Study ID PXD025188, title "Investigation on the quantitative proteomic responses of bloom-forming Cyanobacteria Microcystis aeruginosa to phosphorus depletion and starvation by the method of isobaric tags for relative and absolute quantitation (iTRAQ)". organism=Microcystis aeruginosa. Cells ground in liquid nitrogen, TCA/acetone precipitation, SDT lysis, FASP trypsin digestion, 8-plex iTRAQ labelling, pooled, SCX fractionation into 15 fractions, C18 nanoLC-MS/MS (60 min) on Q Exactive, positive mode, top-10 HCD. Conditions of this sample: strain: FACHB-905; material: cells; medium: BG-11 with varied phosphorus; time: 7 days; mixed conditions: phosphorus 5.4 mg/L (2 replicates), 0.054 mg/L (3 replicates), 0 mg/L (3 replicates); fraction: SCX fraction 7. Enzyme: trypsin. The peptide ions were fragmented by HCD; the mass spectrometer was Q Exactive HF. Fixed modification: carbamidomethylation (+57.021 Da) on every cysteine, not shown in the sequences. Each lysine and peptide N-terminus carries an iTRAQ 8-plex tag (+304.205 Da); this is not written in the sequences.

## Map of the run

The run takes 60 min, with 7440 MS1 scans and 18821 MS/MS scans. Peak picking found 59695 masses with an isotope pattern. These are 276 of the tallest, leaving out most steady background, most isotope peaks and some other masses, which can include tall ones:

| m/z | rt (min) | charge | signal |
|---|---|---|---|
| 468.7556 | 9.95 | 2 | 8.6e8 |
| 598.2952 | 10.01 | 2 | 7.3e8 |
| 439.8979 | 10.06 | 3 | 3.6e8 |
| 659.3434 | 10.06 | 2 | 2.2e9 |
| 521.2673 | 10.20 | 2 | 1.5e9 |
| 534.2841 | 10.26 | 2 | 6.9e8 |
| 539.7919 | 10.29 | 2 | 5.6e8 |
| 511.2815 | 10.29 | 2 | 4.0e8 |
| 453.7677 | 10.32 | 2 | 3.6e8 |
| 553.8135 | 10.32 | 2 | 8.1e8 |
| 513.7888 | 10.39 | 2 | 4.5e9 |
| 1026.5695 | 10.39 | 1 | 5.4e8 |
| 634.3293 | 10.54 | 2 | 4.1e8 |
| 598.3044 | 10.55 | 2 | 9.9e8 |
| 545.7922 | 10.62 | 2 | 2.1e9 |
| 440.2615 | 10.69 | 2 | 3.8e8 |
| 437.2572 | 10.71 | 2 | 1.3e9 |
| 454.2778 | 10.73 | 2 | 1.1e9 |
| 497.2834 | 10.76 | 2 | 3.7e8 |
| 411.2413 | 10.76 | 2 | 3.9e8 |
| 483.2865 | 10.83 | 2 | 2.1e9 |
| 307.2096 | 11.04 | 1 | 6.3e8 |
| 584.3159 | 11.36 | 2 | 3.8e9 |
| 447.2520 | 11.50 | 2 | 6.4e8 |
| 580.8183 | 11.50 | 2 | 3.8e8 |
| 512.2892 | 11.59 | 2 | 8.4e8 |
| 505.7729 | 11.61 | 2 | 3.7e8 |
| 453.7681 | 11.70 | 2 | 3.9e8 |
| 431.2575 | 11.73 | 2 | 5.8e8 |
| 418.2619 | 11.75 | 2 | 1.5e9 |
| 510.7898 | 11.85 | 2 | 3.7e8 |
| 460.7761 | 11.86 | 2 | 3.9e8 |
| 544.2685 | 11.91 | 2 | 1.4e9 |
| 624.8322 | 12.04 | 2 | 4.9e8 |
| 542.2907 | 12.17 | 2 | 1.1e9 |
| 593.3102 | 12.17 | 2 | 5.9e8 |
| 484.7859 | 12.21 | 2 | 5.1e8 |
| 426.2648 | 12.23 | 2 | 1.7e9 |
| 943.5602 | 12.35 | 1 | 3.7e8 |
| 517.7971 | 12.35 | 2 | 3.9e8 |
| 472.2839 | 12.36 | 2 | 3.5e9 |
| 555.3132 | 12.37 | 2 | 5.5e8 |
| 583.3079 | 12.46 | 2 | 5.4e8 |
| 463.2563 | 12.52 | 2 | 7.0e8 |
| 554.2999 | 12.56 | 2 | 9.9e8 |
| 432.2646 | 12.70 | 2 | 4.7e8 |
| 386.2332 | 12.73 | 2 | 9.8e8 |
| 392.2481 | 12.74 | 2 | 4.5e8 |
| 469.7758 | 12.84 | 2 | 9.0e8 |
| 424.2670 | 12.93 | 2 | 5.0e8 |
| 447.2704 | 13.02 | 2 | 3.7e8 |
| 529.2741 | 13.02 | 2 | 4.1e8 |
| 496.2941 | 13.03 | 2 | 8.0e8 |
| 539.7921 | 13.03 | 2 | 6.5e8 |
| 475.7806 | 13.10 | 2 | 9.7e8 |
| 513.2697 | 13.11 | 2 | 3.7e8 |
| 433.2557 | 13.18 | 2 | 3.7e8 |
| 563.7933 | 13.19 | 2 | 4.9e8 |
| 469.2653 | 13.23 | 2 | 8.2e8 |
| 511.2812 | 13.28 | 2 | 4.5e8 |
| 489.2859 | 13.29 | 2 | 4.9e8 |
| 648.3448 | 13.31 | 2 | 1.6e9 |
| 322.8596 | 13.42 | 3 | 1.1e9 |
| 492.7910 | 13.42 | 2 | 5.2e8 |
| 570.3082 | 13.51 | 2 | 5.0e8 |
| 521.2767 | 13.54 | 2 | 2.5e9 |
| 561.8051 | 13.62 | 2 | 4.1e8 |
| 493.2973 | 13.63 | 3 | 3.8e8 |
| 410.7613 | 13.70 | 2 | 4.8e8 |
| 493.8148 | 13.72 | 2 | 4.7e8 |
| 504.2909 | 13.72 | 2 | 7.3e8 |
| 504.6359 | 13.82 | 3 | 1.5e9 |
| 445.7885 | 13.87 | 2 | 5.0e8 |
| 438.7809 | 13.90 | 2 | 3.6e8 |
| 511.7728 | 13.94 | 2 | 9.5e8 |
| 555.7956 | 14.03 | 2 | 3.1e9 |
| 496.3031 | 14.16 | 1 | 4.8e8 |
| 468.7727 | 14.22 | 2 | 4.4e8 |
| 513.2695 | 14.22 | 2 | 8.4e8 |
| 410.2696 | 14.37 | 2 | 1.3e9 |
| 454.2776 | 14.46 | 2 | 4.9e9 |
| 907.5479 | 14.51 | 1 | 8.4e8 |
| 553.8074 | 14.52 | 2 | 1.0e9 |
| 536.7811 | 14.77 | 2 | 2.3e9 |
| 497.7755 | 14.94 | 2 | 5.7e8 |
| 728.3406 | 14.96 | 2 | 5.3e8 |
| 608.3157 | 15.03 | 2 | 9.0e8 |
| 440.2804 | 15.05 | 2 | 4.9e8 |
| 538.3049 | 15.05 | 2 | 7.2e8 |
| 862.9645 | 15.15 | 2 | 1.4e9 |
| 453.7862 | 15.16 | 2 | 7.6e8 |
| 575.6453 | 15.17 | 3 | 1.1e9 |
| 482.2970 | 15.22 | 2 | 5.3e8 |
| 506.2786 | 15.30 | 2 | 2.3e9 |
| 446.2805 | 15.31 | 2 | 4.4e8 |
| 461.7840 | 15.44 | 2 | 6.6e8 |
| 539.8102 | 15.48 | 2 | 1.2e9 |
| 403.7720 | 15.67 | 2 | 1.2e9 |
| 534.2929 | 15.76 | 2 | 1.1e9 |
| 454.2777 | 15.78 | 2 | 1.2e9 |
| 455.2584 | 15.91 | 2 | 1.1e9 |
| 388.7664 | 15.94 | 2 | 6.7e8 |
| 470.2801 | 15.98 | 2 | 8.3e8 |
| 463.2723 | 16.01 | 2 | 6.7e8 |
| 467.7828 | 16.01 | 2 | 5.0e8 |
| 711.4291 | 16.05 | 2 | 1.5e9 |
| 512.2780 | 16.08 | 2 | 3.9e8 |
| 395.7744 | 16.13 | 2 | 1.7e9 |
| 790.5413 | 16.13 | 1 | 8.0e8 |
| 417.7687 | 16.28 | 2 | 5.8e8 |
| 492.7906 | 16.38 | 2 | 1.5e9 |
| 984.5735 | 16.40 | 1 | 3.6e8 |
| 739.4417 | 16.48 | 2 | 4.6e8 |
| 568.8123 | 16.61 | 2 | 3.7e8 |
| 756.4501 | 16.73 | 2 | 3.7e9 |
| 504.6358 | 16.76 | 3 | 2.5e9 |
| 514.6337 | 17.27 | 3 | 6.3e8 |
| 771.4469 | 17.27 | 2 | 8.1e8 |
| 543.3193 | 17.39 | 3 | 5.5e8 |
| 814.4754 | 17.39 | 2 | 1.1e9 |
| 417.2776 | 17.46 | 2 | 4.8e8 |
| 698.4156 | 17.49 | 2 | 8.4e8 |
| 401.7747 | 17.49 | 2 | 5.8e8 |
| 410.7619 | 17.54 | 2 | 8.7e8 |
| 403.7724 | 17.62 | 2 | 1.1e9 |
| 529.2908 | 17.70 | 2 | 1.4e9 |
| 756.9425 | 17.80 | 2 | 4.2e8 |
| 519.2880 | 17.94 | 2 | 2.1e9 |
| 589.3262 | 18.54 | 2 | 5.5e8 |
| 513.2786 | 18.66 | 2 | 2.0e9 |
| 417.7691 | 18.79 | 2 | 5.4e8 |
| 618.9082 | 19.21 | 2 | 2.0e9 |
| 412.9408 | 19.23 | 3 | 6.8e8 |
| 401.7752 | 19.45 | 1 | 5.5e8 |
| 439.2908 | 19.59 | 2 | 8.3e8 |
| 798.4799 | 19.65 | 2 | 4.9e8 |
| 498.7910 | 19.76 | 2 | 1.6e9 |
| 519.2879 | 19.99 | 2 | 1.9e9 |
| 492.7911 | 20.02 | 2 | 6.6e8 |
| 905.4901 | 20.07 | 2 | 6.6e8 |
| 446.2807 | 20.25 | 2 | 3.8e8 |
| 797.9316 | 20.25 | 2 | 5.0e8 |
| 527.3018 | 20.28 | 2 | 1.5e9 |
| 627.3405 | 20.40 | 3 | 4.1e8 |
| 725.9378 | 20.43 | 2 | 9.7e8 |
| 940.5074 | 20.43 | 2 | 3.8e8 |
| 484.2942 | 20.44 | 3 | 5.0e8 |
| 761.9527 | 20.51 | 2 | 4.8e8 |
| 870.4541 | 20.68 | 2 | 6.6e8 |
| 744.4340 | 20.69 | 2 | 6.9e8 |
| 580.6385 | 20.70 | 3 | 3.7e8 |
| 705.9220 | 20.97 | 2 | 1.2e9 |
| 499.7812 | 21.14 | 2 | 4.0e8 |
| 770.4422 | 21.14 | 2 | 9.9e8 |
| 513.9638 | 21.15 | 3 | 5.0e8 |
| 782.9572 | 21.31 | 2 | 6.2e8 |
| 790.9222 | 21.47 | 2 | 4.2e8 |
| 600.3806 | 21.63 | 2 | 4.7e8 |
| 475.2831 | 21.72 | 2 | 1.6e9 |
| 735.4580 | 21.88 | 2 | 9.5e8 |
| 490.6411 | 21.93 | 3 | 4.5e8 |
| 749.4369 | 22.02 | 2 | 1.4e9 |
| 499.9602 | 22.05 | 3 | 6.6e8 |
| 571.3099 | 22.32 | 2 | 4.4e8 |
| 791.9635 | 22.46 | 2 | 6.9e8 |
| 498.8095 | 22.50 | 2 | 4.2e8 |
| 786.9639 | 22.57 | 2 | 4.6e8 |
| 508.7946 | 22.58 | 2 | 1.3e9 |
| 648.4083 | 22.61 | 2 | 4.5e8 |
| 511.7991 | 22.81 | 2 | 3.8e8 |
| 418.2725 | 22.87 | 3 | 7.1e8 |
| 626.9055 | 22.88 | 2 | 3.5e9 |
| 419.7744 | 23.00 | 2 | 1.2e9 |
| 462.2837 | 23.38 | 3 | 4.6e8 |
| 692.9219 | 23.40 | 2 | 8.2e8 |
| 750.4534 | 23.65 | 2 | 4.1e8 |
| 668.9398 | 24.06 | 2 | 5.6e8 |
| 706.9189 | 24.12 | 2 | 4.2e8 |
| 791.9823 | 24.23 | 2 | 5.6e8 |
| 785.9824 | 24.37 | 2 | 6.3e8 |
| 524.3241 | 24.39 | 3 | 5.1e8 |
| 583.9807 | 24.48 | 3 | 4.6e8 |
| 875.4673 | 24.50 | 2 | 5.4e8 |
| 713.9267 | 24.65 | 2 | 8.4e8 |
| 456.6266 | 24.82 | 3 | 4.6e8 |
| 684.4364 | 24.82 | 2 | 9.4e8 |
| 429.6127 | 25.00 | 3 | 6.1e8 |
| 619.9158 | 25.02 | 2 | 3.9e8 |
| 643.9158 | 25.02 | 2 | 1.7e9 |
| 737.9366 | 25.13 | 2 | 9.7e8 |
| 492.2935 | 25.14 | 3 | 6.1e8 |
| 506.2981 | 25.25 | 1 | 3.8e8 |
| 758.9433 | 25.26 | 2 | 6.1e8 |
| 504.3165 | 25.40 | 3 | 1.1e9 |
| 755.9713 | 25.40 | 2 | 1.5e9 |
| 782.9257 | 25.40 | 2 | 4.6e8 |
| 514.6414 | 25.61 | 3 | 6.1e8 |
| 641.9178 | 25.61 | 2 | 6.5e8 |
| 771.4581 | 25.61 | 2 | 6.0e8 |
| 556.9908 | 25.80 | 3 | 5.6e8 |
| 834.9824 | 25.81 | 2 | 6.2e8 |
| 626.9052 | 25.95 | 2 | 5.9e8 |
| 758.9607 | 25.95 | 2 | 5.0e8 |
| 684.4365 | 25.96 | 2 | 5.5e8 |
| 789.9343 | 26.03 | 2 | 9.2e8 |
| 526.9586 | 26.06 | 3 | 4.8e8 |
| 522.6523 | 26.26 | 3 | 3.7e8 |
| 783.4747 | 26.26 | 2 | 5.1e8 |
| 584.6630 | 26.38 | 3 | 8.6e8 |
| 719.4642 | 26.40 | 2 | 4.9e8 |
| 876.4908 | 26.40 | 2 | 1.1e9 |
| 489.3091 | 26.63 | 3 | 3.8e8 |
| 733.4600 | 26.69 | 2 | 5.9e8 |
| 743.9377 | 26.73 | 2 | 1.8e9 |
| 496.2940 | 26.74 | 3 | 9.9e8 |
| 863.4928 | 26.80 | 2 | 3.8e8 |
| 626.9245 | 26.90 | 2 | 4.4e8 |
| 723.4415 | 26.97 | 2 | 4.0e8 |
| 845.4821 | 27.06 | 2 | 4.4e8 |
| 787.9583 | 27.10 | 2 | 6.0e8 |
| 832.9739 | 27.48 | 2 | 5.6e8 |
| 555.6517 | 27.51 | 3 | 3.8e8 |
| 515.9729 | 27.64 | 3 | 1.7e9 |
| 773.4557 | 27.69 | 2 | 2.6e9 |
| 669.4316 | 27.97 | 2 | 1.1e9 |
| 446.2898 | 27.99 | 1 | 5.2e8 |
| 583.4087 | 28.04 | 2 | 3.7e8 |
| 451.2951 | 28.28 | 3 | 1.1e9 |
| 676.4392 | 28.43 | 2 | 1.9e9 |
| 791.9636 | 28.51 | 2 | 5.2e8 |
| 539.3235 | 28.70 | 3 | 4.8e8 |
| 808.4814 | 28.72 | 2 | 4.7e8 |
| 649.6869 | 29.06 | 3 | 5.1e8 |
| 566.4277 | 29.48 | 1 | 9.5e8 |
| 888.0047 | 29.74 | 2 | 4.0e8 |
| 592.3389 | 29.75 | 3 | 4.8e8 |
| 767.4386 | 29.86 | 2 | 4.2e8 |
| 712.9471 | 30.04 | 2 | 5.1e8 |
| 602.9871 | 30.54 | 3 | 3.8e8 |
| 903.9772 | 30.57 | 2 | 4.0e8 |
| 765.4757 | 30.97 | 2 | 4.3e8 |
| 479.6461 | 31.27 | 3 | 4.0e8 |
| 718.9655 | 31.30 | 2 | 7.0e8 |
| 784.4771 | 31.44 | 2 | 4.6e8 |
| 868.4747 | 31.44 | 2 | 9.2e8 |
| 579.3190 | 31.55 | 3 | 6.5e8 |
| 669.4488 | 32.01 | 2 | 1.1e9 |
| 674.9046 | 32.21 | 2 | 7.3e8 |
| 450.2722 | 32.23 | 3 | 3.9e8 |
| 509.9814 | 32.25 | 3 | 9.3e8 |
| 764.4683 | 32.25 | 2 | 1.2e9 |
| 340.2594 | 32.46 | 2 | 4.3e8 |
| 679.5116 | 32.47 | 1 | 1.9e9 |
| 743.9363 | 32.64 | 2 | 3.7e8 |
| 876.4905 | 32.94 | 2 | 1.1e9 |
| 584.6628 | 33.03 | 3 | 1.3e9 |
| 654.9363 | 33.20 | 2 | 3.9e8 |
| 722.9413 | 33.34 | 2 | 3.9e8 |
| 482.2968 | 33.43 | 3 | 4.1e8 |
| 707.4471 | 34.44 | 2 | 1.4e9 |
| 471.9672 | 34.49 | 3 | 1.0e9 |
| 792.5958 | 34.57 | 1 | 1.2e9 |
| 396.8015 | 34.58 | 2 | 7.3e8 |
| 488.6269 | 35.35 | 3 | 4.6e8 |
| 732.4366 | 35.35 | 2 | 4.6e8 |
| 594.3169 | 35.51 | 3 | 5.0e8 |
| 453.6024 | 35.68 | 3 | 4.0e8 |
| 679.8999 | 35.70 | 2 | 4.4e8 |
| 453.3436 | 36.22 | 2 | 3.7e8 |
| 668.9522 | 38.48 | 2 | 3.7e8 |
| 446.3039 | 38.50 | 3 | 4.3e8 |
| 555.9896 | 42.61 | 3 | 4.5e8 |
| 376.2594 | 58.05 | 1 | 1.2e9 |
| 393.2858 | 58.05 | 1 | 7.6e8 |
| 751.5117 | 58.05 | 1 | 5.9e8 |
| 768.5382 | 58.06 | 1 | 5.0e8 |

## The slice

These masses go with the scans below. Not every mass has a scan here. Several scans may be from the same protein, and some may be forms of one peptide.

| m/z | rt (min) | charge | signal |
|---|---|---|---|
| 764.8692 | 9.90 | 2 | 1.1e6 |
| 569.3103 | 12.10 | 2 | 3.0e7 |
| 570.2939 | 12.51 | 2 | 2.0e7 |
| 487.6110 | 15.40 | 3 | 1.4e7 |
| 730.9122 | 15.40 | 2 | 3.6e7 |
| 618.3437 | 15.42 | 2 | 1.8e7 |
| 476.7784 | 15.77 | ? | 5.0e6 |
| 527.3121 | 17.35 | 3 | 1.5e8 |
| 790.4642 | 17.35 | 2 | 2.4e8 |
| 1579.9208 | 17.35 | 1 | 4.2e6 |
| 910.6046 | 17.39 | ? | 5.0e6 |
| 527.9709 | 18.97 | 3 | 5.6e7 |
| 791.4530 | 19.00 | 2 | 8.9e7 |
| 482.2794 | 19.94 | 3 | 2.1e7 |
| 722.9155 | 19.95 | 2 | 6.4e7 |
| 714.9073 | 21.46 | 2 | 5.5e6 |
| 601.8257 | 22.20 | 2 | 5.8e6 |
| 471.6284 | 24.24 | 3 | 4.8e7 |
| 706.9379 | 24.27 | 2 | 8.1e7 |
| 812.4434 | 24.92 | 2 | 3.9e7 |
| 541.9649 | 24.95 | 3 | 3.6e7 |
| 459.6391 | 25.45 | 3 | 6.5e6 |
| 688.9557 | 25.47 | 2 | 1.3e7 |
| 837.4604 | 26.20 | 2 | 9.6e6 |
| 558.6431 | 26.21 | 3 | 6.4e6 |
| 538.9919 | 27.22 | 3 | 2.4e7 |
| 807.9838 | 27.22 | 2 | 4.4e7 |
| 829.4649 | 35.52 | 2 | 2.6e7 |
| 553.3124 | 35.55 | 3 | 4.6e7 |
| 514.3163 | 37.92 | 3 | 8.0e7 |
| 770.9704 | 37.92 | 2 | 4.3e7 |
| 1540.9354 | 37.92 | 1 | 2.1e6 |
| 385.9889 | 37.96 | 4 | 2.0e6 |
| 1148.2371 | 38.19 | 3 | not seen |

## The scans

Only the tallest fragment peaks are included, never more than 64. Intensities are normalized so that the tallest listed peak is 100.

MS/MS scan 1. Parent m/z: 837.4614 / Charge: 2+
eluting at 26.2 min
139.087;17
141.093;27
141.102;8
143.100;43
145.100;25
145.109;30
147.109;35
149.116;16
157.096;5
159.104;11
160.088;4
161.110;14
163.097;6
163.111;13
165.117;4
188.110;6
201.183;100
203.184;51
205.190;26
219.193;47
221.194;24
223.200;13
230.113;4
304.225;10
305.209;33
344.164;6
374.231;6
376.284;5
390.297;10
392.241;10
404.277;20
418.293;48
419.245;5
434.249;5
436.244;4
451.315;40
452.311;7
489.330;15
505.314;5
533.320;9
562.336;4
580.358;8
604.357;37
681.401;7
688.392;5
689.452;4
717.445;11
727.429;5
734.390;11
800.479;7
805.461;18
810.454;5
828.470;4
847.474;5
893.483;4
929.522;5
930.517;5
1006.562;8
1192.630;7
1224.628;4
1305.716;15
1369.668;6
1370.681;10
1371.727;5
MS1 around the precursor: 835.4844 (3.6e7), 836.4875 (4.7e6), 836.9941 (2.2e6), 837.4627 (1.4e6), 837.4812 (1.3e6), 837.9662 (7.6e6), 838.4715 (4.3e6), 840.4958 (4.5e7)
ID: LADLM[+15.9949]ETEK (confident)
Source protein: Carbamoyl phosphate synthase large chain (pyrA, B0JWX7)
Explained peaks: {"451.315": "y(1)", "580.358": "y(2)", "681.401": "y(3)", "810.454": "y(4)", "418.293": "b(1)", "489.330": "b(2)", "604.357": "b(3)", "717.445": "b(4)", "562.336": "y(2)-18", "893.483": "y(5)-64", "1006.562": "y(6)-64", "1192.630": "y(8)-64", "800.479": "b(5)-64", "929.522": "b(6)-64", "390.297": "a(1)", "805.461": "prec-64^2", "828.470": "prec-18^2", "305.209": "whole tag", "930.517": "b(6)-64 isotope"}

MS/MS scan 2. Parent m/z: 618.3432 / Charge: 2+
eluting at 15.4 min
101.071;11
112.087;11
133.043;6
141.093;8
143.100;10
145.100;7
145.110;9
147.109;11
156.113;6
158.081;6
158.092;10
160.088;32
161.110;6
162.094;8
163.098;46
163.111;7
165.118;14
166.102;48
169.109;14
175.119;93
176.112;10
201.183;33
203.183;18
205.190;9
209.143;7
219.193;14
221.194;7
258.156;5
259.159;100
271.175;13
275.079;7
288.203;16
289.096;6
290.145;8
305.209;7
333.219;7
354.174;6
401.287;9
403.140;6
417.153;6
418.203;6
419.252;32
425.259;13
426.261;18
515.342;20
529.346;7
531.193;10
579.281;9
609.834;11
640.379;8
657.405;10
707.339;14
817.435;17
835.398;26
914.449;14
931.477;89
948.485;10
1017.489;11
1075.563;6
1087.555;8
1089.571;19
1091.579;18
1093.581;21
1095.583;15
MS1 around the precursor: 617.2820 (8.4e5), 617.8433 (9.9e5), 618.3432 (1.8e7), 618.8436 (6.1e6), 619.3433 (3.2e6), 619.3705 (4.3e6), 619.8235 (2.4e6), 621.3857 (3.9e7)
ID: NCQQIIR (confident)
Source protein: Transglutaminase-like domain-containing protein (MAE_33610, B0JM98)
Explained peaks: {"175.119": "y(1)", "288.203": "y(2)", "401.287": "y(3)", "529.346": "y(4)", "657.405": "y(5)", "817.435": "y(6)", "419.252": "b(1)", "579.281": "b(2)", "707.339": "b(3)", "835.398": "b(4)", "948.485": "b(5)", "158.092": "y(1)-17", "271.175": "y(2)-17", "640.379": "y(5)-17", "609.834": "prec-17^2", "417.153": "int(CQQ)", "101.071": "immonium Q", "112.087": "immonium R-17", "133.043": "immonium C(cam)"}

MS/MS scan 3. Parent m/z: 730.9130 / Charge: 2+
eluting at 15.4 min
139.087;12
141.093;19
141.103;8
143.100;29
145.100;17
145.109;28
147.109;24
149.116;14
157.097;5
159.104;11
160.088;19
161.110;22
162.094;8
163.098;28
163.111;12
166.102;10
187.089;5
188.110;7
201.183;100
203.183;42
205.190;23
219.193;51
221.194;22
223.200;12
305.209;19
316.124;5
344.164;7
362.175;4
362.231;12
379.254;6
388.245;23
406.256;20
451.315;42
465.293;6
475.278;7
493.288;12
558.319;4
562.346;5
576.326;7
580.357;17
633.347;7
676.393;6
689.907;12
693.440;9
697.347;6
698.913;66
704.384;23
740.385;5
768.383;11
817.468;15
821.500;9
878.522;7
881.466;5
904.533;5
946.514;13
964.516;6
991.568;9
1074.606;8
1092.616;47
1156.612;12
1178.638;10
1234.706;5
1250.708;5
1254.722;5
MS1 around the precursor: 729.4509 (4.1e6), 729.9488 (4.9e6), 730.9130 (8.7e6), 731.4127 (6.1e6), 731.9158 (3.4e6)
ID: TSM[+15.9949]GAIEK (fairly confident)
Source protein: Ribosome-recycling factor (frr, B0JKT7)
Explained peaks: {"451.315": "y(1)", "580.357": "y(2)", "693.440": "y(3)", "821.500": "y(5)", "406.256": "b(1)", "493.288": "b(2)", "697.347": "b(4)", "768.383": "b(5)", "881.466": "b(6)", "562.346": "y(2)-18", "904.533": "y(6)-64", "991.568": "y(7)-64", "475.278": "b(2)-18", "576.326": "b(3)-64", "633.347": "b(4)-64", "704.384": "b(5)-64", "817.468": "b(6)-64", "946.514": "b(7)-64", "465.293": "a(2)", "740.385": "a(5)", "698.913": "prec-64^2", "305.209": "whole tag"}

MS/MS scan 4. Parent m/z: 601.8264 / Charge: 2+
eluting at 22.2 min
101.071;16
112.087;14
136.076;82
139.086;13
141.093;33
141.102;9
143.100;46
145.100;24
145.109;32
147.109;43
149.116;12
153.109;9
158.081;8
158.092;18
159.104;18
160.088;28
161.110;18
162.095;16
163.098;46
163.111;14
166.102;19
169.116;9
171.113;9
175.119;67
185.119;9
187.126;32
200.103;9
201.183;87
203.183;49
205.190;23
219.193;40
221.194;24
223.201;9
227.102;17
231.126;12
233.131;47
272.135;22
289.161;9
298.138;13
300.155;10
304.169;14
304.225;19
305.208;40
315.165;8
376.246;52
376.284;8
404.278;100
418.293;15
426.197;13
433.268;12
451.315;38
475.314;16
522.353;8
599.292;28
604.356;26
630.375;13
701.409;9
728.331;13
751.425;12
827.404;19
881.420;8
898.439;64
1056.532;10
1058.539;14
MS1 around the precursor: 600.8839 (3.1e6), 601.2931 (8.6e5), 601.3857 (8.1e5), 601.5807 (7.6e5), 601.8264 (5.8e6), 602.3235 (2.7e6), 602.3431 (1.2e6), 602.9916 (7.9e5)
ID: AVEFYNR (confident)
Source protein: Periplasmic protein (MAE_24270, B0JH97)
Explained peaks: {"175.119": "y(1)", "289.161": "y(2)", "599.292": "y(4)", "300.155": "y(4)^2", "728.331": "y(5)", "827.404": "y(6)", "376.246": "b(1)", "475.314": "b(2)", "604.356": "b(3)", "751.425": "b(4)", "158.092": "y(1)-17", "272.135": "y(2)-17", "112.087": "immonium R-17", "136.076": "immonium Y"}

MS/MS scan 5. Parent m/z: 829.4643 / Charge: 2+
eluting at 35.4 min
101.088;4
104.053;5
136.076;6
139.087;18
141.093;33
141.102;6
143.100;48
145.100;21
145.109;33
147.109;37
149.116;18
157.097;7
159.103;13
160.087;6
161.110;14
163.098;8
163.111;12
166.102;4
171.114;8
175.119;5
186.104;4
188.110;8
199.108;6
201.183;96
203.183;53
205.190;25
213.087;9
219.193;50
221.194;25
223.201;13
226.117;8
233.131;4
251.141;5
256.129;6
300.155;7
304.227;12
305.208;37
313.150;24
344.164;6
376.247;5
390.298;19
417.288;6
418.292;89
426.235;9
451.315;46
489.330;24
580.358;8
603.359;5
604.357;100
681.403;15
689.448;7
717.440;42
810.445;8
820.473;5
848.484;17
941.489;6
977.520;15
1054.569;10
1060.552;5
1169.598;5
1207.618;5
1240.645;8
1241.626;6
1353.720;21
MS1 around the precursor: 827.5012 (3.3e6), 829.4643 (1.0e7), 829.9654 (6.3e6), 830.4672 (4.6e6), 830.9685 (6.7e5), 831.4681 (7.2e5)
Compared with scan 1, this peptide measures about 15.99 Da lighter. The peaks in common include that scan's b(1), b(2), b(3), b(4), y(1), y(2), y(3) and y(4).
ID: LADLMETEK (confident)
Source protein: Carbamoyl phosphate synthase large chain (pyrA, B0JWX7)
Explained peaks: {"451.315": "y(1)", "580.358": "y(2)", "681.403": "y(3)", "810.445": "y(4)", "941.489": "y(5)", "1054.569": "y(6)", "1169.598": "y(7)", "418.292": "b(1)", "489.330": "b(2)", "604.357": "b(3)", "717.440": "b(4)", "848.484": "b(5)", "977.520": "b(6)", "1207.618": "b(8)", "1060.552": "b(7)-18", "390.298": "a(1)", "689.448": "a(4)", "300.155": "int(ADL)", "104.053": "immonium M", "305.208": "whole tag"}

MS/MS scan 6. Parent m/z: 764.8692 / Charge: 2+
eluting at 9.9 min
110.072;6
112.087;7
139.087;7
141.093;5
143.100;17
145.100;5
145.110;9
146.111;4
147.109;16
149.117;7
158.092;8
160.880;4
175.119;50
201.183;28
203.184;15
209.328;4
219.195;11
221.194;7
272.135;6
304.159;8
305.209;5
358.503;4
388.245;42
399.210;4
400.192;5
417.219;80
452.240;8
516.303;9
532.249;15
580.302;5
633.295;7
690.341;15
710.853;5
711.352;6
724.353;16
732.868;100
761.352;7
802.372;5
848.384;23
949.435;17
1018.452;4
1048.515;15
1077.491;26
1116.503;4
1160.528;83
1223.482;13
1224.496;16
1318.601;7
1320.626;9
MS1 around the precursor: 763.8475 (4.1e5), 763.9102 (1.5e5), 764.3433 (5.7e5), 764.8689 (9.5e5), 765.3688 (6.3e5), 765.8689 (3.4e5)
ID: M[+15.9949]QTSQTDQNR (confident)
Source protein: Tic22-like protein (MAE_38380, B0JPT6)
Explained peaks: {"175.119": "y(1)", "417.219": "y(3)", "532.249": "y(4)", "633.295": "y(5)", "761.352": "y(6)", "848.384": "y(7)", "949.435": "y(8)", "1077.491": "y(9)", "580.302": "b(2)", "158.092": "y(1)-17", "272.135": "y(2)-17", "399.210": "y(3)-18", "400.192": "y(3)-17", "1048.515": "b(7)-64", "732.868": "prec-64^2", "112.087": "immonium R-17", "305.209": "whole tag"}

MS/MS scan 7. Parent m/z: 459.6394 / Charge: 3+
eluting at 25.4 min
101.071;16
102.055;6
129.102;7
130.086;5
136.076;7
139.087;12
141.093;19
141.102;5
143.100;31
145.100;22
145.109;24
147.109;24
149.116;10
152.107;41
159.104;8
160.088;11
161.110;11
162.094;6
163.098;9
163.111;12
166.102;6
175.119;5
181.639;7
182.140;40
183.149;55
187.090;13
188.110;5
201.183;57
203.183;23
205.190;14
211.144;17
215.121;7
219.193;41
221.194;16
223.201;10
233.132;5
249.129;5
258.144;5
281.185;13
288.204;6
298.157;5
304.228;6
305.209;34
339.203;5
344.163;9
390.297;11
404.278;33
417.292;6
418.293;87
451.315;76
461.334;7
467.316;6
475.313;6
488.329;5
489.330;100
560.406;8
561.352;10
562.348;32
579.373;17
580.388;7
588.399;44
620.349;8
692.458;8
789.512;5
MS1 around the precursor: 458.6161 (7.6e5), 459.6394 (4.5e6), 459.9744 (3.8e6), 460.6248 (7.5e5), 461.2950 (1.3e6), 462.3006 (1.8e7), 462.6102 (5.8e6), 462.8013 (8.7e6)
ID: LAVPLQK (confident)
Source protein: Carbamoyl phosphate synthase large chain (pyrA, B0JWX7)
Explained peaks: {"451.315": "y(1)", "579.373": "y(2)", "692.458": "y(3)", "789.512": "y(4)", "418.293": "b(1)", "489.330": "b(2)", "588.399": "b(3)", "562.348": "y(2)-17", "390.297": "a(1)", "461.334": "a(2)", "560.406": "a(3)", "339.203": "int(PLQ)", "101.071": "immonium Q", "305.209": "whole tag"}

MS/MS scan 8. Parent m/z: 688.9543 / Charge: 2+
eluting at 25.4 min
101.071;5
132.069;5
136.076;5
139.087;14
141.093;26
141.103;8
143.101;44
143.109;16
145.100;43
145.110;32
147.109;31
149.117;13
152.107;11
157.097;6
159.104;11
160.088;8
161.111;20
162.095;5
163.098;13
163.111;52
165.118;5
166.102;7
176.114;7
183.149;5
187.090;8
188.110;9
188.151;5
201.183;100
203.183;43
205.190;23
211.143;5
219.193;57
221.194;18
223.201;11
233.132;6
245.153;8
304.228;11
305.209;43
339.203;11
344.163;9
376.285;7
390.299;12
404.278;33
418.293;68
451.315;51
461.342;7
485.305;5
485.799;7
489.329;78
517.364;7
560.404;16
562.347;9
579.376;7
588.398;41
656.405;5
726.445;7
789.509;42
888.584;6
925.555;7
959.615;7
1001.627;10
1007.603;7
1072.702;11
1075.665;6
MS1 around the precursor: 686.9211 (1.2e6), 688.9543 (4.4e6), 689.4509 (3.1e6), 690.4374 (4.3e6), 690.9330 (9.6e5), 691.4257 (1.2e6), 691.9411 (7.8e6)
Same neutral mass as scan 7, in a different charge state and at about the same time. Shared peaks include scan 7's b(1), b(2), b(3), y(1), y(2) and y(4).
ID: LAVPLQK (fairly confident)
Source protein: Carbamoyl phosphate synthase large chain (pyrA, B0JWX7)
Explained peaks: {"451.315": "y(1)", "579.376": "y(2)", "789.509": "y(4)", "888.584": "y(5)", "959.615": "y(6)", "418.293": "b(1)", "489.329": "b(2)", "588.398": "b(3)", "562.347": "y(2)-17", "390.299": "a(1)", "461.342": "a(2)", "560.404": "a(3)", "339.203": "int(PLQ)", "101.071": "immonium Q", "305.209": "whole tag"}

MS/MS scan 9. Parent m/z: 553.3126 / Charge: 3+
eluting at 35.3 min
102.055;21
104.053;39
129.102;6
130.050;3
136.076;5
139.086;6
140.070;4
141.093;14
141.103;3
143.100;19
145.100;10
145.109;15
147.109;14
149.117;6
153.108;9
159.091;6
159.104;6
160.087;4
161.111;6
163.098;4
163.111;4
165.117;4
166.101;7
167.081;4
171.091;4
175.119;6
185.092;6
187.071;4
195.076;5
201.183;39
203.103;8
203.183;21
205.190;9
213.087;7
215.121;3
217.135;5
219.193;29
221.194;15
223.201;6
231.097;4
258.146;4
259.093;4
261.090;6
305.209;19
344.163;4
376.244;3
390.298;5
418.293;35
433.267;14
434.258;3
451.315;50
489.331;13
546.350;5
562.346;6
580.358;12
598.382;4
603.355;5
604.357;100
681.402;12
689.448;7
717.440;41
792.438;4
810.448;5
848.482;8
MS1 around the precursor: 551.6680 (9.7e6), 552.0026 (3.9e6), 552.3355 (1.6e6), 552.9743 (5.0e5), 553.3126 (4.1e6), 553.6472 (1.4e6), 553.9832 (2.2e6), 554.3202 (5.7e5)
Same neutral mass as scan 5, at another charge and at about the same time. Shared peaks include scan 5's b(2), b(3), b(4), b(5), y(1), y(2), y(3) and y(4).
ID: LADLMETEK (confident)
Source protein: Carbamoyl phosphate synthase large chain (pyrA, B0JWX7)
Explained peaks: {"451.315": "y(1)", "580.358": "y(2)", "681.402": "y(3)", "810.448": "y(4)", "418.293": "b(1)", "489.331": "b(2)", "604.357": "b(3)", "717.440": "b(4)", "848.482": "b(5)", "562.346": "y(2)-18", "792.438": "y(4)-18", "390.298": "a(1)", "689.448": "a(4)", "187.071": "int(AD)", "203.103": "int(ET-28)", "213.087": "int(ET-18)", "231.097": "int(ET)", "261.090": "int(ME)", "102.055": "immonium E", "104.053": "immonium M", "305.209": "whole tag"}

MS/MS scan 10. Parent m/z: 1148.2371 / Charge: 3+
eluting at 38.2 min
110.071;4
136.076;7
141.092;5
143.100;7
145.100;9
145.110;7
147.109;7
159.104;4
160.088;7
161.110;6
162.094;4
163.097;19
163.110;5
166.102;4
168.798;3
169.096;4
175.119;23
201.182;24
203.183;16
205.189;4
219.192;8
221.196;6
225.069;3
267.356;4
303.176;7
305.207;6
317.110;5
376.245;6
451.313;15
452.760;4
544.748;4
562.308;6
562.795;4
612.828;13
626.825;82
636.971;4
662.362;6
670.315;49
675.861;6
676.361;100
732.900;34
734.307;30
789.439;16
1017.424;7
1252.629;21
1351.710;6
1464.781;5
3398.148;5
ID: ALREEGYEVILVNSNPASIMTDPEM[+15.9949]ADR with an M+2 precursor (fairly confident)
Source protein: Carbamoyl phosphate synthase large chain (pyrA, B0JWX7)
Explained peaks: {"175.119": "y(1)", "734.307": "y(6)", "376.245": "b(1)", "562.308": "b(7)^2", "1252.629": "b(8)", "626.825": "b(8)^2", "1351.710": "b(9)", "676.361": "b(9)^2", "1464.781": "b(10)", "732.900": "b(10)^2", "789.439": "b(11)^2", "670.315": "y(6)-64", "1017.424": "y(9)-64", "169.096": "int(PA)", "136.076": "immonium Y"}

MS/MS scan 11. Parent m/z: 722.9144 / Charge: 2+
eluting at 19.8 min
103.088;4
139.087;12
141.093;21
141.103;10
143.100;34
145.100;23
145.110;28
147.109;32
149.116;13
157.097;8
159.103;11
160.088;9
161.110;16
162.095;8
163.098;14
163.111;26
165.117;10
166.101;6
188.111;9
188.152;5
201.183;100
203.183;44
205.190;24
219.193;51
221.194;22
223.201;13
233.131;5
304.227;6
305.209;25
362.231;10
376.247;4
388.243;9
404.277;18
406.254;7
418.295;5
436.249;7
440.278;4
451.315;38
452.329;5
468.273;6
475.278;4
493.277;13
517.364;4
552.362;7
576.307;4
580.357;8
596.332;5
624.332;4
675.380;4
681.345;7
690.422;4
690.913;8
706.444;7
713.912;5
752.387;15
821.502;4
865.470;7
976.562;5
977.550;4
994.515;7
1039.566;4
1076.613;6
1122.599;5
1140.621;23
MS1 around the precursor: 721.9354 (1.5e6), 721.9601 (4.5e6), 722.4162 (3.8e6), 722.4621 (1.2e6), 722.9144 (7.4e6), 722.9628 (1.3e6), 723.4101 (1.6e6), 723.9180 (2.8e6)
Relative to scan 3, this peptide measures about 16.00 Da lighter. Shared peaks include that scan's b(1), y(1), y(2) and y(5). Shifted by that mass: that scan's b(4) to 681.345, b(5) to 752.387, b(6) to 865.470.
ID: TSMGAIEK (fairly confident)
Source protein: Ribosome-recycling factor (frr, B0JKT7)
Explained peaks: {"451.315": "y(1)", "580.357": "y(2)", "821.502": "y(5)", "1039.566": "y(7)", "406.254": "b(1)", "624.332": "b(3)", "681.345": "b(4)", "752.387": "b(5)", "865.470": "b(6)", "994.515": "b(7)", "475.278": "b(2)-18", "596.332": "a(3)", "713.912": "prec-18^2", "305.209": "whole tag"}

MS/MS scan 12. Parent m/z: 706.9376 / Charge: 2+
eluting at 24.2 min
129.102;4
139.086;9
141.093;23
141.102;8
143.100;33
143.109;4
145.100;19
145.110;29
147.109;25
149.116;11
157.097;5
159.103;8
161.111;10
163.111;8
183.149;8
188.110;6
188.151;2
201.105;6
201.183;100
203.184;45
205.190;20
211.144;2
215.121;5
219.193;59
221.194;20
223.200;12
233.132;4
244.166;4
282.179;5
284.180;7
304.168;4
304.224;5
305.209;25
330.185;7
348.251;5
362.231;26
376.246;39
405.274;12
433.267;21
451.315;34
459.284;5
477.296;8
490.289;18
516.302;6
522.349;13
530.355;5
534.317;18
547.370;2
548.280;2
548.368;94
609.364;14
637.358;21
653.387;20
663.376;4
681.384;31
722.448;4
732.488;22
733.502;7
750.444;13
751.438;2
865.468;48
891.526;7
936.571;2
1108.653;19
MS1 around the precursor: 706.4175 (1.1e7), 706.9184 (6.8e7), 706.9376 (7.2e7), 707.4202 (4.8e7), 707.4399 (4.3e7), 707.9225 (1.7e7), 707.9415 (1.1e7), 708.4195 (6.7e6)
ID: ATGFPIAK (confident)
Source protein: Carbamoyl phosphate synthase large chain (pyrA, B0JWX7)
Explained peaks: {"451.315": "y(1)", "522.349": "y(2)", "732.488": "y(4)", "936.571": "y(6)", "376.246": "b(1)", "477.296": "b(2)", "534.317": "b(3)", "681.384": "b(4)", "891.526": "b(6)", "459.284": "b(2)-18", "516.302": "b(3)-18", "663.376": "b(4)-18", "348.251": "a(1)", "653.387": "a(4)", "305.209": "whole tag"}

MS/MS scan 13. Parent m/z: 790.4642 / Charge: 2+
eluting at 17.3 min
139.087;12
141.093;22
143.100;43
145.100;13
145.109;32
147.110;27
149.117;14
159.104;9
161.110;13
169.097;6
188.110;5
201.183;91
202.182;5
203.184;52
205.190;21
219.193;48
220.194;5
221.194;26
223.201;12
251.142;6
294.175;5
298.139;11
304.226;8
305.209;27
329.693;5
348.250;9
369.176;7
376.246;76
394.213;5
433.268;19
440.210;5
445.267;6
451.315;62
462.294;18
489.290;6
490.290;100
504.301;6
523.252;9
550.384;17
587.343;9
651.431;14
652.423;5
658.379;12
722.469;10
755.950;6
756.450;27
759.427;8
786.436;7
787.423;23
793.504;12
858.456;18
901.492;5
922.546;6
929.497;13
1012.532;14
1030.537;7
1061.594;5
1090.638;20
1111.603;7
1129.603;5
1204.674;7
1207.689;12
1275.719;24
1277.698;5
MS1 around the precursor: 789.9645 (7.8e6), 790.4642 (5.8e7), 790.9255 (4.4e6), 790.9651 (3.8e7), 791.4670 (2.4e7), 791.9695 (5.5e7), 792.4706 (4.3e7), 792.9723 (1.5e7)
ID: ANPAEAATVK (confident)
Source protein: Tic22-like protein (MAE_38380, B0JPT6)
Explained peaks: {"451.315": "y(1)", "550.384": "y(2)", "651.431": "y(3)", "722.469": "y(4)", "793.504": "y(5)", "922.546": "y(6)", "1090.638": "y(8)", "1204.674": "y(9)", "376.246": "b(1)", "490.290": "b(2)", "587.343": "b(3)", "658.379": "b(4)", "787.423": "b(5)", "858.456": "b(6)", "929.497": "b(7)", "1030.537": "b(8)", "1129.603": "b(9)", "1012.532": "b(8)-18", "1111.603": "b(9)-18", "348.250": "a(1)", "462.294": "a(2)", "759.427": "a(5)", "169.097": "int(PA)", "298.139": "int(PAE)", "369.176": "int(PAEA)", "440.210": "int(PAEAA)", "305.209": "whole tag"}

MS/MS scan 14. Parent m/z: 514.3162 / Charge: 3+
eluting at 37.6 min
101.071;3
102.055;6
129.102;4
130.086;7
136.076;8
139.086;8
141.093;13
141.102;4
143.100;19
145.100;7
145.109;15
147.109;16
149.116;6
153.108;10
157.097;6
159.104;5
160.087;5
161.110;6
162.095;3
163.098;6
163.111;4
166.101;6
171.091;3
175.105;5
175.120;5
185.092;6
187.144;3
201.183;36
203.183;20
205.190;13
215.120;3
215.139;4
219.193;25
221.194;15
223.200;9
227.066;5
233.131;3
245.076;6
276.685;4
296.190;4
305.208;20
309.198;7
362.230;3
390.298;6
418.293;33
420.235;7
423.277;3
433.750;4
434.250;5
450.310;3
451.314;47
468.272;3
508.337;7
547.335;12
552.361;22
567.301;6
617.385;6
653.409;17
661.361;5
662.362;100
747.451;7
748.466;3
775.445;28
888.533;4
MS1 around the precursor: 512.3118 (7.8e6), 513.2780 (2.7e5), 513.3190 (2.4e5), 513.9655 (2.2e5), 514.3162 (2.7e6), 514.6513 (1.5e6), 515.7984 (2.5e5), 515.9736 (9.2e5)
ID: IEDLLTTK (confident)
Source protein: Ribosome-recycling factor (frr, B0JKT7)
Explained peaks: {"451.314": "y(1)", "552.361": "y(2)", "276.685": "y(2)^2", "653.409": "y(3)", "418.293": "b(1)", "547.335": "b(2)", "662.362": "b(3)", "775.445": "b(4)", "888.533": "b(5)", "390.298": "a(1)", "747.451": "a(4)", "102.055": "immonium E", "305.208": "whole tag"}

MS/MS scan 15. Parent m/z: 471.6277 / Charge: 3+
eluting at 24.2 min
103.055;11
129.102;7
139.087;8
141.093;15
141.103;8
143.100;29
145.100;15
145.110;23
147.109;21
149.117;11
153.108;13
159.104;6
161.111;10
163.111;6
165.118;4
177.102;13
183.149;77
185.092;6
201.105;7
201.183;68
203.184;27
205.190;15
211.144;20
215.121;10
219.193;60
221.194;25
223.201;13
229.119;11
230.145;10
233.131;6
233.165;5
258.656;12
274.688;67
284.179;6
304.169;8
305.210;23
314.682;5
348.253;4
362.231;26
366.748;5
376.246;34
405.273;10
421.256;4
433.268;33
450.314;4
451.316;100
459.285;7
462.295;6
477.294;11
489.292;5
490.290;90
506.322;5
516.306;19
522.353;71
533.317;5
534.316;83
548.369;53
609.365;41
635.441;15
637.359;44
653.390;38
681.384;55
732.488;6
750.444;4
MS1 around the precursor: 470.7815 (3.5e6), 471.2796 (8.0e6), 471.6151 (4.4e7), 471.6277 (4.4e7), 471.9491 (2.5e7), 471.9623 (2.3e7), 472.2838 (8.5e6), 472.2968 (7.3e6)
The same neutral mass as scan 12, in a different charge state and at about the same time. The peaks in common include scan 12's b(1), b(2), b(3), b(4), y(1), y(2) and y(4).
ID: ATGFPIAK (confident)
Source protein: Carbamoyl phosphate synthase large chain (pyrA, B0JWX7)
Explained peaks: {"451.316": "y(1)", "522.353": "y(2)", "635.441": "y(3)", "732.488": "y(4)", "366.748": "y(4)^2", "376.246": "b(1)", "477.294": "b(2)", "534.316": "b(3)", "681.384": "b(4)", "459.285": "b(2)-18", "516.306": "b(3)-18", "348.253": "a(1)", "506.322": "a(3)", "653.390": "a(4)", "305.210": "whole tag"}

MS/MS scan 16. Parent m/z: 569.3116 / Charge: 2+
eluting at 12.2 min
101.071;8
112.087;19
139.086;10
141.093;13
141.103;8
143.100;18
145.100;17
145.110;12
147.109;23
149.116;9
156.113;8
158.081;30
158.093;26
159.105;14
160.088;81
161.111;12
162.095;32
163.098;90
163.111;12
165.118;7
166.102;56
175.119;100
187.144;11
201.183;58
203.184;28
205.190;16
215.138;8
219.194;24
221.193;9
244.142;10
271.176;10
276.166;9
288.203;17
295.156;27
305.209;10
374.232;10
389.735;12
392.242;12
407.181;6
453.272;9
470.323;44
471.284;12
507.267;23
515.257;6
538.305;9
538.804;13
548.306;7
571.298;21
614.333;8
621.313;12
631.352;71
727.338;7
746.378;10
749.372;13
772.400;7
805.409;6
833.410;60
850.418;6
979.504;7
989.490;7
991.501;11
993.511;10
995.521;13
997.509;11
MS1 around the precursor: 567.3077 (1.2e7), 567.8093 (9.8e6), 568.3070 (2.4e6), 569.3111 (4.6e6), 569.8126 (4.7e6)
ID: SDGGQTLR (confident)
Source protein: Transglutaminase-like domain-containing protein (MAE_33610, B0JM98)
Explained peaks: {"175.119": "y(1)", "288.203": "y(2)", "631.352": "y(6)", "746.378": "y(7)", "392.242": "b(1)", "507.267": "b(2)", "621.313": "b(4)", "749.372": "b(5)", "850.418": "b(6)", "158.093": "y(1)-17", "271.176": "y(2)-17", "101.071": "immonium Q", "112.087": "immonium R-17"}

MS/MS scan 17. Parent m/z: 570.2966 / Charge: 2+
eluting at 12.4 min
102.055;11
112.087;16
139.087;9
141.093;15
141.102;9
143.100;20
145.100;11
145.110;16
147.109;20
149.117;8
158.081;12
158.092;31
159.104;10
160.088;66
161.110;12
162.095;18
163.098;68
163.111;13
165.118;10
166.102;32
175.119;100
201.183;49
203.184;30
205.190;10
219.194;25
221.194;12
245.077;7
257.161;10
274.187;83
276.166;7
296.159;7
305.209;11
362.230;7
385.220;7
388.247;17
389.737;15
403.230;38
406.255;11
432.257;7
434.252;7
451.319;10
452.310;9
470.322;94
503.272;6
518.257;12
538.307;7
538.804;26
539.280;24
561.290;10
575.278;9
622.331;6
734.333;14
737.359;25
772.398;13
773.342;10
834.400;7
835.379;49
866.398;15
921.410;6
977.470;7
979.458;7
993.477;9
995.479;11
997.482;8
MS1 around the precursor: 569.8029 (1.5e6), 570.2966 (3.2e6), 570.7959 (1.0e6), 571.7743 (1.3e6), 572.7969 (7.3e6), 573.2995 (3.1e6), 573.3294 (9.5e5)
ID: TSEDEVR (confident)
Source protein: Carbamoyl phosphate synthase large chain (pyrA, B0JWX7)
Explained peaks: {"175.119": "y(1)", "274.187": "y(2)", "403.230": "y(3)", "518.257": "y(4)", "734.333": "y(6)", "406.255": "b(1)", "622.331": "b(3)", "737.359": "b(4)", "866.398": "b(5)", "158.092": "y(1)-17", "257.161": "y(2)-17", "385.220": "y(3)-18", "561.290": "prec-18^2", "102.055": "immonium E", "112.087": "immonium R-17"}

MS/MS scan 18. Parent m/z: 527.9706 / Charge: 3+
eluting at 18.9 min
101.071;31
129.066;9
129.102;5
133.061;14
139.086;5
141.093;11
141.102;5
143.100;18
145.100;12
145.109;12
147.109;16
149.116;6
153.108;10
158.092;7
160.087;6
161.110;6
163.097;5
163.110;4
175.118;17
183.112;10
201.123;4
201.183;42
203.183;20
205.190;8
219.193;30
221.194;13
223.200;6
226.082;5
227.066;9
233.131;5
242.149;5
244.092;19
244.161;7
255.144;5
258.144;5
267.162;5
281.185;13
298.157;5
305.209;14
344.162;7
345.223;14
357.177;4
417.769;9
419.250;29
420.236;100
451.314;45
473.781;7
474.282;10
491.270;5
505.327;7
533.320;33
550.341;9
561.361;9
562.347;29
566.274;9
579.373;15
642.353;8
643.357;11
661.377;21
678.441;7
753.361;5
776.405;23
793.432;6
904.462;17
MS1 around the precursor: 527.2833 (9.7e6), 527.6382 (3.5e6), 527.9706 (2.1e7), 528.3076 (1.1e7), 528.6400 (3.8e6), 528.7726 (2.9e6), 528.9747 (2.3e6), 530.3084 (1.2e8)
ID: DLQDQVQK (confident)
Source protein: Ribosome-recycling factor (frr, B0JKT7)
Explained peaks: {"451.314": "y(1)", "579.373": "y(2)", "678.441": "y(3)", "420.236": "b(1)", "533.320": "b(2)", "661.377": "b(3)", "776.405": "b(4)", "904.462": "b(5)", "561.361": "y(2)-18", "562.347": "y(2)-17", "505.327": "a(2)", "357.177": "int(LQD)", "101.071": "immonium Q", "305.209": "whole tag"}

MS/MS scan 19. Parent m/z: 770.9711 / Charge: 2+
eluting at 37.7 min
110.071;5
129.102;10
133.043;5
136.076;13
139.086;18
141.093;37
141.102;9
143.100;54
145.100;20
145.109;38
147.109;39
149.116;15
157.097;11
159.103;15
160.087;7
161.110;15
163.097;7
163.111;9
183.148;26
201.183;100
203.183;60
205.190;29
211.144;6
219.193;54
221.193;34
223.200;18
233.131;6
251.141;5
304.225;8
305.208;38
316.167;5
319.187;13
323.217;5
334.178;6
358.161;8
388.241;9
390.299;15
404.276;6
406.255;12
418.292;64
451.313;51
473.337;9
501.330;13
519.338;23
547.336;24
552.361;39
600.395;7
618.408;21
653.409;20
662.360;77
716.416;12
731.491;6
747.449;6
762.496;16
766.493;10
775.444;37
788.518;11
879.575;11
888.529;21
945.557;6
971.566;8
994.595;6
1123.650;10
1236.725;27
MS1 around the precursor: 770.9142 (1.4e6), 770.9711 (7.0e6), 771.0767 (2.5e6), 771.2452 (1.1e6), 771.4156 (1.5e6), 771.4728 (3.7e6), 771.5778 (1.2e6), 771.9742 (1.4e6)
Same neutral mass as scan 14, in a different charge state and at about the same time. The peaks in common include scan 14's b(1), b(2), b(3), b(4), b(5), y(1), y(2) and y(3).
ID: IEDLLTTK (confident)
Source protein: Ribosome-recycling factor (frr, B0JKT7)
Explained peaks: {"451.313": "y(1)", "552.361": "y(2)", "653.409": "y(3)", "766.493": "y(4)", "879.575": "y(5)", "994.595": "y(6)", "1123.650": "y(7)", "418.292": "b(1)", "547.336": "b(2)", "662.360": "b(3)", "775.444": "b(4)", "888.529": "b(5)", "971.566": "b(6)-18", "390.299": "a(1)", "519.338": "a(2)", "747.449": "a(4)", "358.161": "int(EDL)", "305.208": "whole tag"}

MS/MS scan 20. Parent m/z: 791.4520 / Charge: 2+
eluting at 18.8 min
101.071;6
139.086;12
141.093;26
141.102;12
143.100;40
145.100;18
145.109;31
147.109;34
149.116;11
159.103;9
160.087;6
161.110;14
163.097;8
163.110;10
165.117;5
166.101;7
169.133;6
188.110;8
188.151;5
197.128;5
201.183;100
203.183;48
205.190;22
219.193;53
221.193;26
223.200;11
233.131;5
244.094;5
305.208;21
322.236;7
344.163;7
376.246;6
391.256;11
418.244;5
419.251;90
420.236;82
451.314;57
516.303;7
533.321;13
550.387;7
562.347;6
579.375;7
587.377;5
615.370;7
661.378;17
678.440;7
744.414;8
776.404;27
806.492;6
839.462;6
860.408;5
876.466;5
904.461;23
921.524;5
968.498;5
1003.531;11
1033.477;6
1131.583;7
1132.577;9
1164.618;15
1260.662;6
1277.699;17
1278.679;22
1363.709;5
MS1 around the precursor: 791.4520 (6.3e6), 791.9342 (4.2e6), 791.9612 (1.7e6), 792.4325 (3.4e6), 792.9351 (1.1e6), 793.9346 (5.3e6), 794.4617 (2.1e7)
Same neutral mass as scan 18, at another charge and at about the same time. Recurring here: scan 18's b(1), b(2), b(3), b(4), b(5), y(1), y(2) and y(3).
ID: DLQDQVQK (confident)
Source protein: Ribosome-recycling factor (frr, B0JKT7)
Explained peaks: {"451.314": "y(1)", "579.375": "y(2)", "678.440": "y(3)", "806.492": "y(4)", "921.524": "y(5)", "420.236": "b(1)", "533.321": "b(2)", "661.378": "b(3)", "776.404": "b(4)", "904.461": "b(5)", "1003.531": "b(6)", "1131.583": "b(7)", "562.347": "y(2)-17", "876.466": "a(5)", "101.071": "immonium Q", "305.208": "whole tag", "1132.577": "b(7) isotope"}

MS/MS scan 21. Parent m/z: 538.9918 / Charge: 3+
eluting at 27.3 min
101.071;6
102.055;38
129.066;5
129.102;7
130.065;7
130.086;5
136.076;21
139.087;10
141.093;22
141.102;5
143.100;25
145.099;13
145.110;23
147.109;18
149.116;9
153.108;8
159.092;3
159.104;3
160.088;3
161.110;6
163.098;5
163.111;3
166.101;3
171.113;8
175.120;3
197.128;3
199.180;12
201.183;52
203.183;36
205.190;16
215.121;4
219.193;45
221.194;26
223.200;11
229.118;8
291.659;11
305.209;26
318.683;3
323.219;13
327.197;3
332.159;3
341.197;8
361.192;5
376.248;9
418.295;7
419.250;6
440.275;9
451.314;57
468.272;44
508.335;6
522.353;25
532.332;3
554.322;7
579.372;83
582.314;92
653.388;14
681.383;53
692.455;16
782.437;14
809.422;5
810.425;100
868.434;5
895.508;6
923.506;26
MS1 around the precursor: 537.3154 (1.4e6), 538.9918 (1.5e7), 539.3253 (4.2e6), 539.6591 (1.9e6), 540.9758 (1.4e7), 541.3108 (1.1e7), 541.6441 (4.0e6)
ID: YNVELIGAK (confident)
Source protein: Carbamoyl phosphate synthase large chain (pyrA, B0JWX7)
Explained peaks: {"451.314": "y(1)", "522.353": "y(2)", "579.372": "y(3)", "692.455": "y(4)", "468.272": "b(1)", "582.314": "b(2)", "681.383": "b(3)", "810.425": "b(4)", "923.506": "b(5)", "440.275": "a(1)", "554.322": "a(2)", "653.388": "a(3)", "895.508": "a(5)", "101.071": "int(GA-28)", "129.066": "int(GA)", "171.113": "int(IG)", "229.118": "int(VE)", "102.055": "immonium E", "136.076": "immonium Y", "305.209": "whole tag"}

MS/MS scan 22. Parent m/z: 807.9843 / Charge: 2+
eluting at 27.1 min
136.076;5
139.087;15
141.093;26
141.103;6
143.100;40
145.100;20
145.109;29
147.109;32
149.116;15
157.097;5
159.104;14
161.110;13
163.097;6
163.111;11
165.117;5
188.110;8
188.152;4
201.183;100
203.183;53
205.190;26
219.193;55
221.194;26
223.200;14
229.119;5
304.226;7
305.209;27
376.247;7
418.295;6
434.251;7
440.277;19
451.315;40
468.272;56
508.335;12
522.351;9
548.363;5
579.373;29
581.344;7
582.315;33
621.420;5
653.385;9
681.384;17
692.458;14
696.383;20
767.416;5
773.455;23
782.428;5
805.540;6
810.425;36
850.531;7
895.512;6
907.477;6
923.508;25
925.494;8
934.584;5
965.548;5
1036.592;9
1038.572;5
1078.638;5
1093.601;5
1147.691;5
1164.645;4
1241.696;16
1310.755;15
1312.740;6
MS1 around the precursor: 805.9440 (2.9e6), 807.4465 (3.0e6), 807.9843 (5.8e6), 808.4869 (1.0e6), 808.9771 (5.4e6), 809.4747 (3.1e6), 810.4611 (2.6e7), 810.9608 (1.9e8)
The same neutral mass as scan 21, at another charge and at about the same time. Shared peaks include scan 21's b(2), b(3), b(4), b(5), y(1), y(2), y(3) and y(4).
ID: YNVELIGAK (confident)
Source protein: Carbamoyl phosphate synthase large chain (pyrA, B0JWX7)
Explained peaks: {"451.315": "y(1)", "522.351": "y(2)", "579.373": "y(3)", "692.458": "y(4)", "805.540": "y(5)", "934.584": "y(6)", "1147.691": "y(8)", "468.272": "b(1)", "582.315": "b(2)", "681.384": "b(3)", "810.425": "b(4)", "923.508": "b(5)", "1036.592": "b(6)", "1164.645": "b(8)", "440.277": "a(1)", "653.385": "a(3)", "782.428": "a(4)", "895.512": "a(5)", "136.076": "immonium Y", "305.209": "whole tag"}

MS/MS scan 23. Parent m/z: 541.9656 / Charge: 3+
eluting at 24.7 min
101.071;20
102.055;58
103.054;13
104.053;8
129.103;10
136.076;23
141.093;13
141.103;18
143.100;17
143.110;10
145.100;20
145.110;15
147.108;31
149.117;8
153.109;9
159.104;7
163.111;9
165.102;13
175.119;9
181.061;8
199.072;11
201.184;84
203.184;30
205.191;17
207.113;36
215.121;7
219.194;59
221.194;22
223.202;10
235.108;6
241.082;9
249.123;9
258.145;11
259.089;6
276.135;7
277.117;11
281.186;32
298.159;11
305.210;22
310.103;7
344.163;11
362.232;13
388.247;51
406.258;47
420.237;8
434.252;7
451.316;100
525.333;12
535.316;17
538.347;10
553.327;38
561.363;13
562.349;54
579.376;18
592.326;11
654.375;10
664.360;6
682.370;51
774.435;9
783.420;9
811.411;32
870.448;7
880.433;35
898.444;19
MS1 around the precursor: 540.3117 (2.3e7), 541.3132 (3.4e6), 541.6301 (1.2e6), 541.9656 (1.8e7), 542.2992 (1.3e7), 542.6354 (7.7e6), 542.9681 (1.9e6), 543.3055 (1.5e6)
ID: TFQ[+0.9840]ESFQK (confident)
Source protein: Carbamoyl phosphate synthase large chain (pyrA, B0JWX7)
Explained peaks: {"451.316": "y(1)", "579.376": "y(2)", "406.258": "b(1)", "553.327": "b(2)", "682.370": "b(3)", "811.411": "b(4)", "898.444": "b(5)", "561.363": "y(2)-18", "562.349": "y(2)-17", "535.316": "b(2)-18", "664.360": "b(3)-18", "880.433": "b(5)-18", "525.333": "a(2)", "654.375": "a(3)", "783.420": "a(4)", "870.448": "a(5)", "101.071": "immonium Q", "102.055": "immonium E", "305.210": "whole tag"}

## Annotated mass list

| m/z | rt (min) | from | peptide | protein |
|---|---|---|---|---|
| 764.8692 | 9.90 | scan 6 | M[+15.9949]QTSQTDQNR | Tic22-like protein (B0JPT6) |
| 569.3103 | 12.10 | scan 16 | SDGGQTLR | Transglutaminase-like domain-containing protein (B0JM98) |
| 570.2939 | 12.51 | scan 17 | TSEDEVR | pyrA |
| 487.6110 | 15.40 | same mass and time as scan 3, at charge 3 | TSM[+15.9949]GAIEK | frr |
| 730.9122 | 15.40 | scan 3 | TSM[+15.9949]GAIEK | frr |
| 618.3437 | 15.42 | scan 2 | NCQQIIR | Transglutaminase-like domain-containing protein (B0JM98) |
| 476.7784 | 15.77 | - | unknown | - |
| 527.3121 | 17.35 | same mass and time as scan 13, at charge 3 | ANPAEAATVK | Tic22-like protein (B0JPT6) |
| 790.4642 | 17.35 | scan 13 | ANPAEAATVK | Tic22-like protein (B0JPT6) |
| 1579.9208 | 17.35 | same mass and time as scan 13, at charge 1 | ANPAEAATVK | Tic22-like protein (B0JPT6) |
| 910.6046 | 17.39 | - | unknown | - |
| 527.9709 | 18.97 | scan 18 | DLQDQVQK | frr |
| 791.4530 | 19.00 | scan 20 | DLQDQVQK | frr |
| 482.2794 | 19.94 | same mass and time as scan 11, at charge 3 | TSMGAIEK | frr |
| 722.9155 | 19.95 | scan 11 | TSMGAIEK | frr |
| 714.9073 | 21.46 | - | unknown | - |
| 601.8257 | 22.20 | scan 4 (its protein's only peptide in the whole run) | AVEFYNR | Periplasmic protein (B0JH97) (rests on one peptide) |
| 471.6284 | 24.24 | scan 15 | ATGFPIAK | pyrA |
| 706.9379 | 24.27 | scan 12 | ATGFPIAK | pyrA |
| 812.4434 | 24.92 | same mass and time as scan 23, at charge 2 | TFQ[+0.9840]ESFQK | pyrA |
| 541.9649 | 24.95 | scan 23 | TFQ[+0.9840]ESFQK | pyrA |
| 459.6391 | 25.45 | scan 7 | LAVPLQK | pyrA |
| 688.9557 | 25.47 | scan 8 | LAVPLQK | pyrA |
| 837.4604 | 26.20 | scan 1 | LADLM[+15.9949]ETEK | pyrA |
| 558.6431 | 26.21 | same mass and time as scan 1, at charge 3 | LADLM[+15.9949]ETEK | pyrA |
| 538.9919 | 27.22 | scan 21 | YNVELIGAK | pyrA |
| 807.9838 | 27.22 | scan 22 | YNVELIGAK | pyrA |
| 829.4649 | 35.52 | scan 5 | LADLMETEK | pyrA |
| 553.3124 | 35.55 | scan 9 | LADLMETEK | pyrA |
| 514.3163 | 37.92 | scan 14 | IEDLLTTK | frr |
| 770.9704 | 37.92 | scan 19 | IEDLLTTK | frr |
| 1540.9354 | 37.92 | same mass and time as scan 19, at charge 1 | IEDLLTTK | frr |
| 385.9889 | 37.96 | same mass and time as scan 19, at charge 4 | IEDLLTTK | frr |
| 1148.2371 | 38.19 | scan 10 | ALREEGYEVILVNSNPASIMTDPEM[+15.9949]ADR with an M+2 precursor | pyrA |

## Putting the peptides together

- Scans 1, 5, 7, 8, 9, 10, 12, 15, 17, 21, 22 and 23: 7 peptides of Carbamoyl phosphate synthase large chain (pyrA, B0JWX7). These scans cover residues 36-63, 111-119, 315-322, 390-397, 465-473, 507-513 and 649-655 of its 1081 residues.
- Scans 2 and 16: 2 peptides of Transglutaminase-like domain-containing protein (MAE_33610, B0JM98). These scans cover residues 30-37 and 156-162 of its 288 residues.
- Scans 3, 11, 14, 18, 19 and 20: 3 peptides of Ribosome-recycling factor (frr, B0JKT7). These scans cover residues 70-77, 152-159 and 168-175 of its 182 residues.
- Scans 6 and 13: 2 peptides of Tic22-like protein (MAE_38380, B0JPT6). These scans cover residues 91-100 and 173-182 of its 249 residues.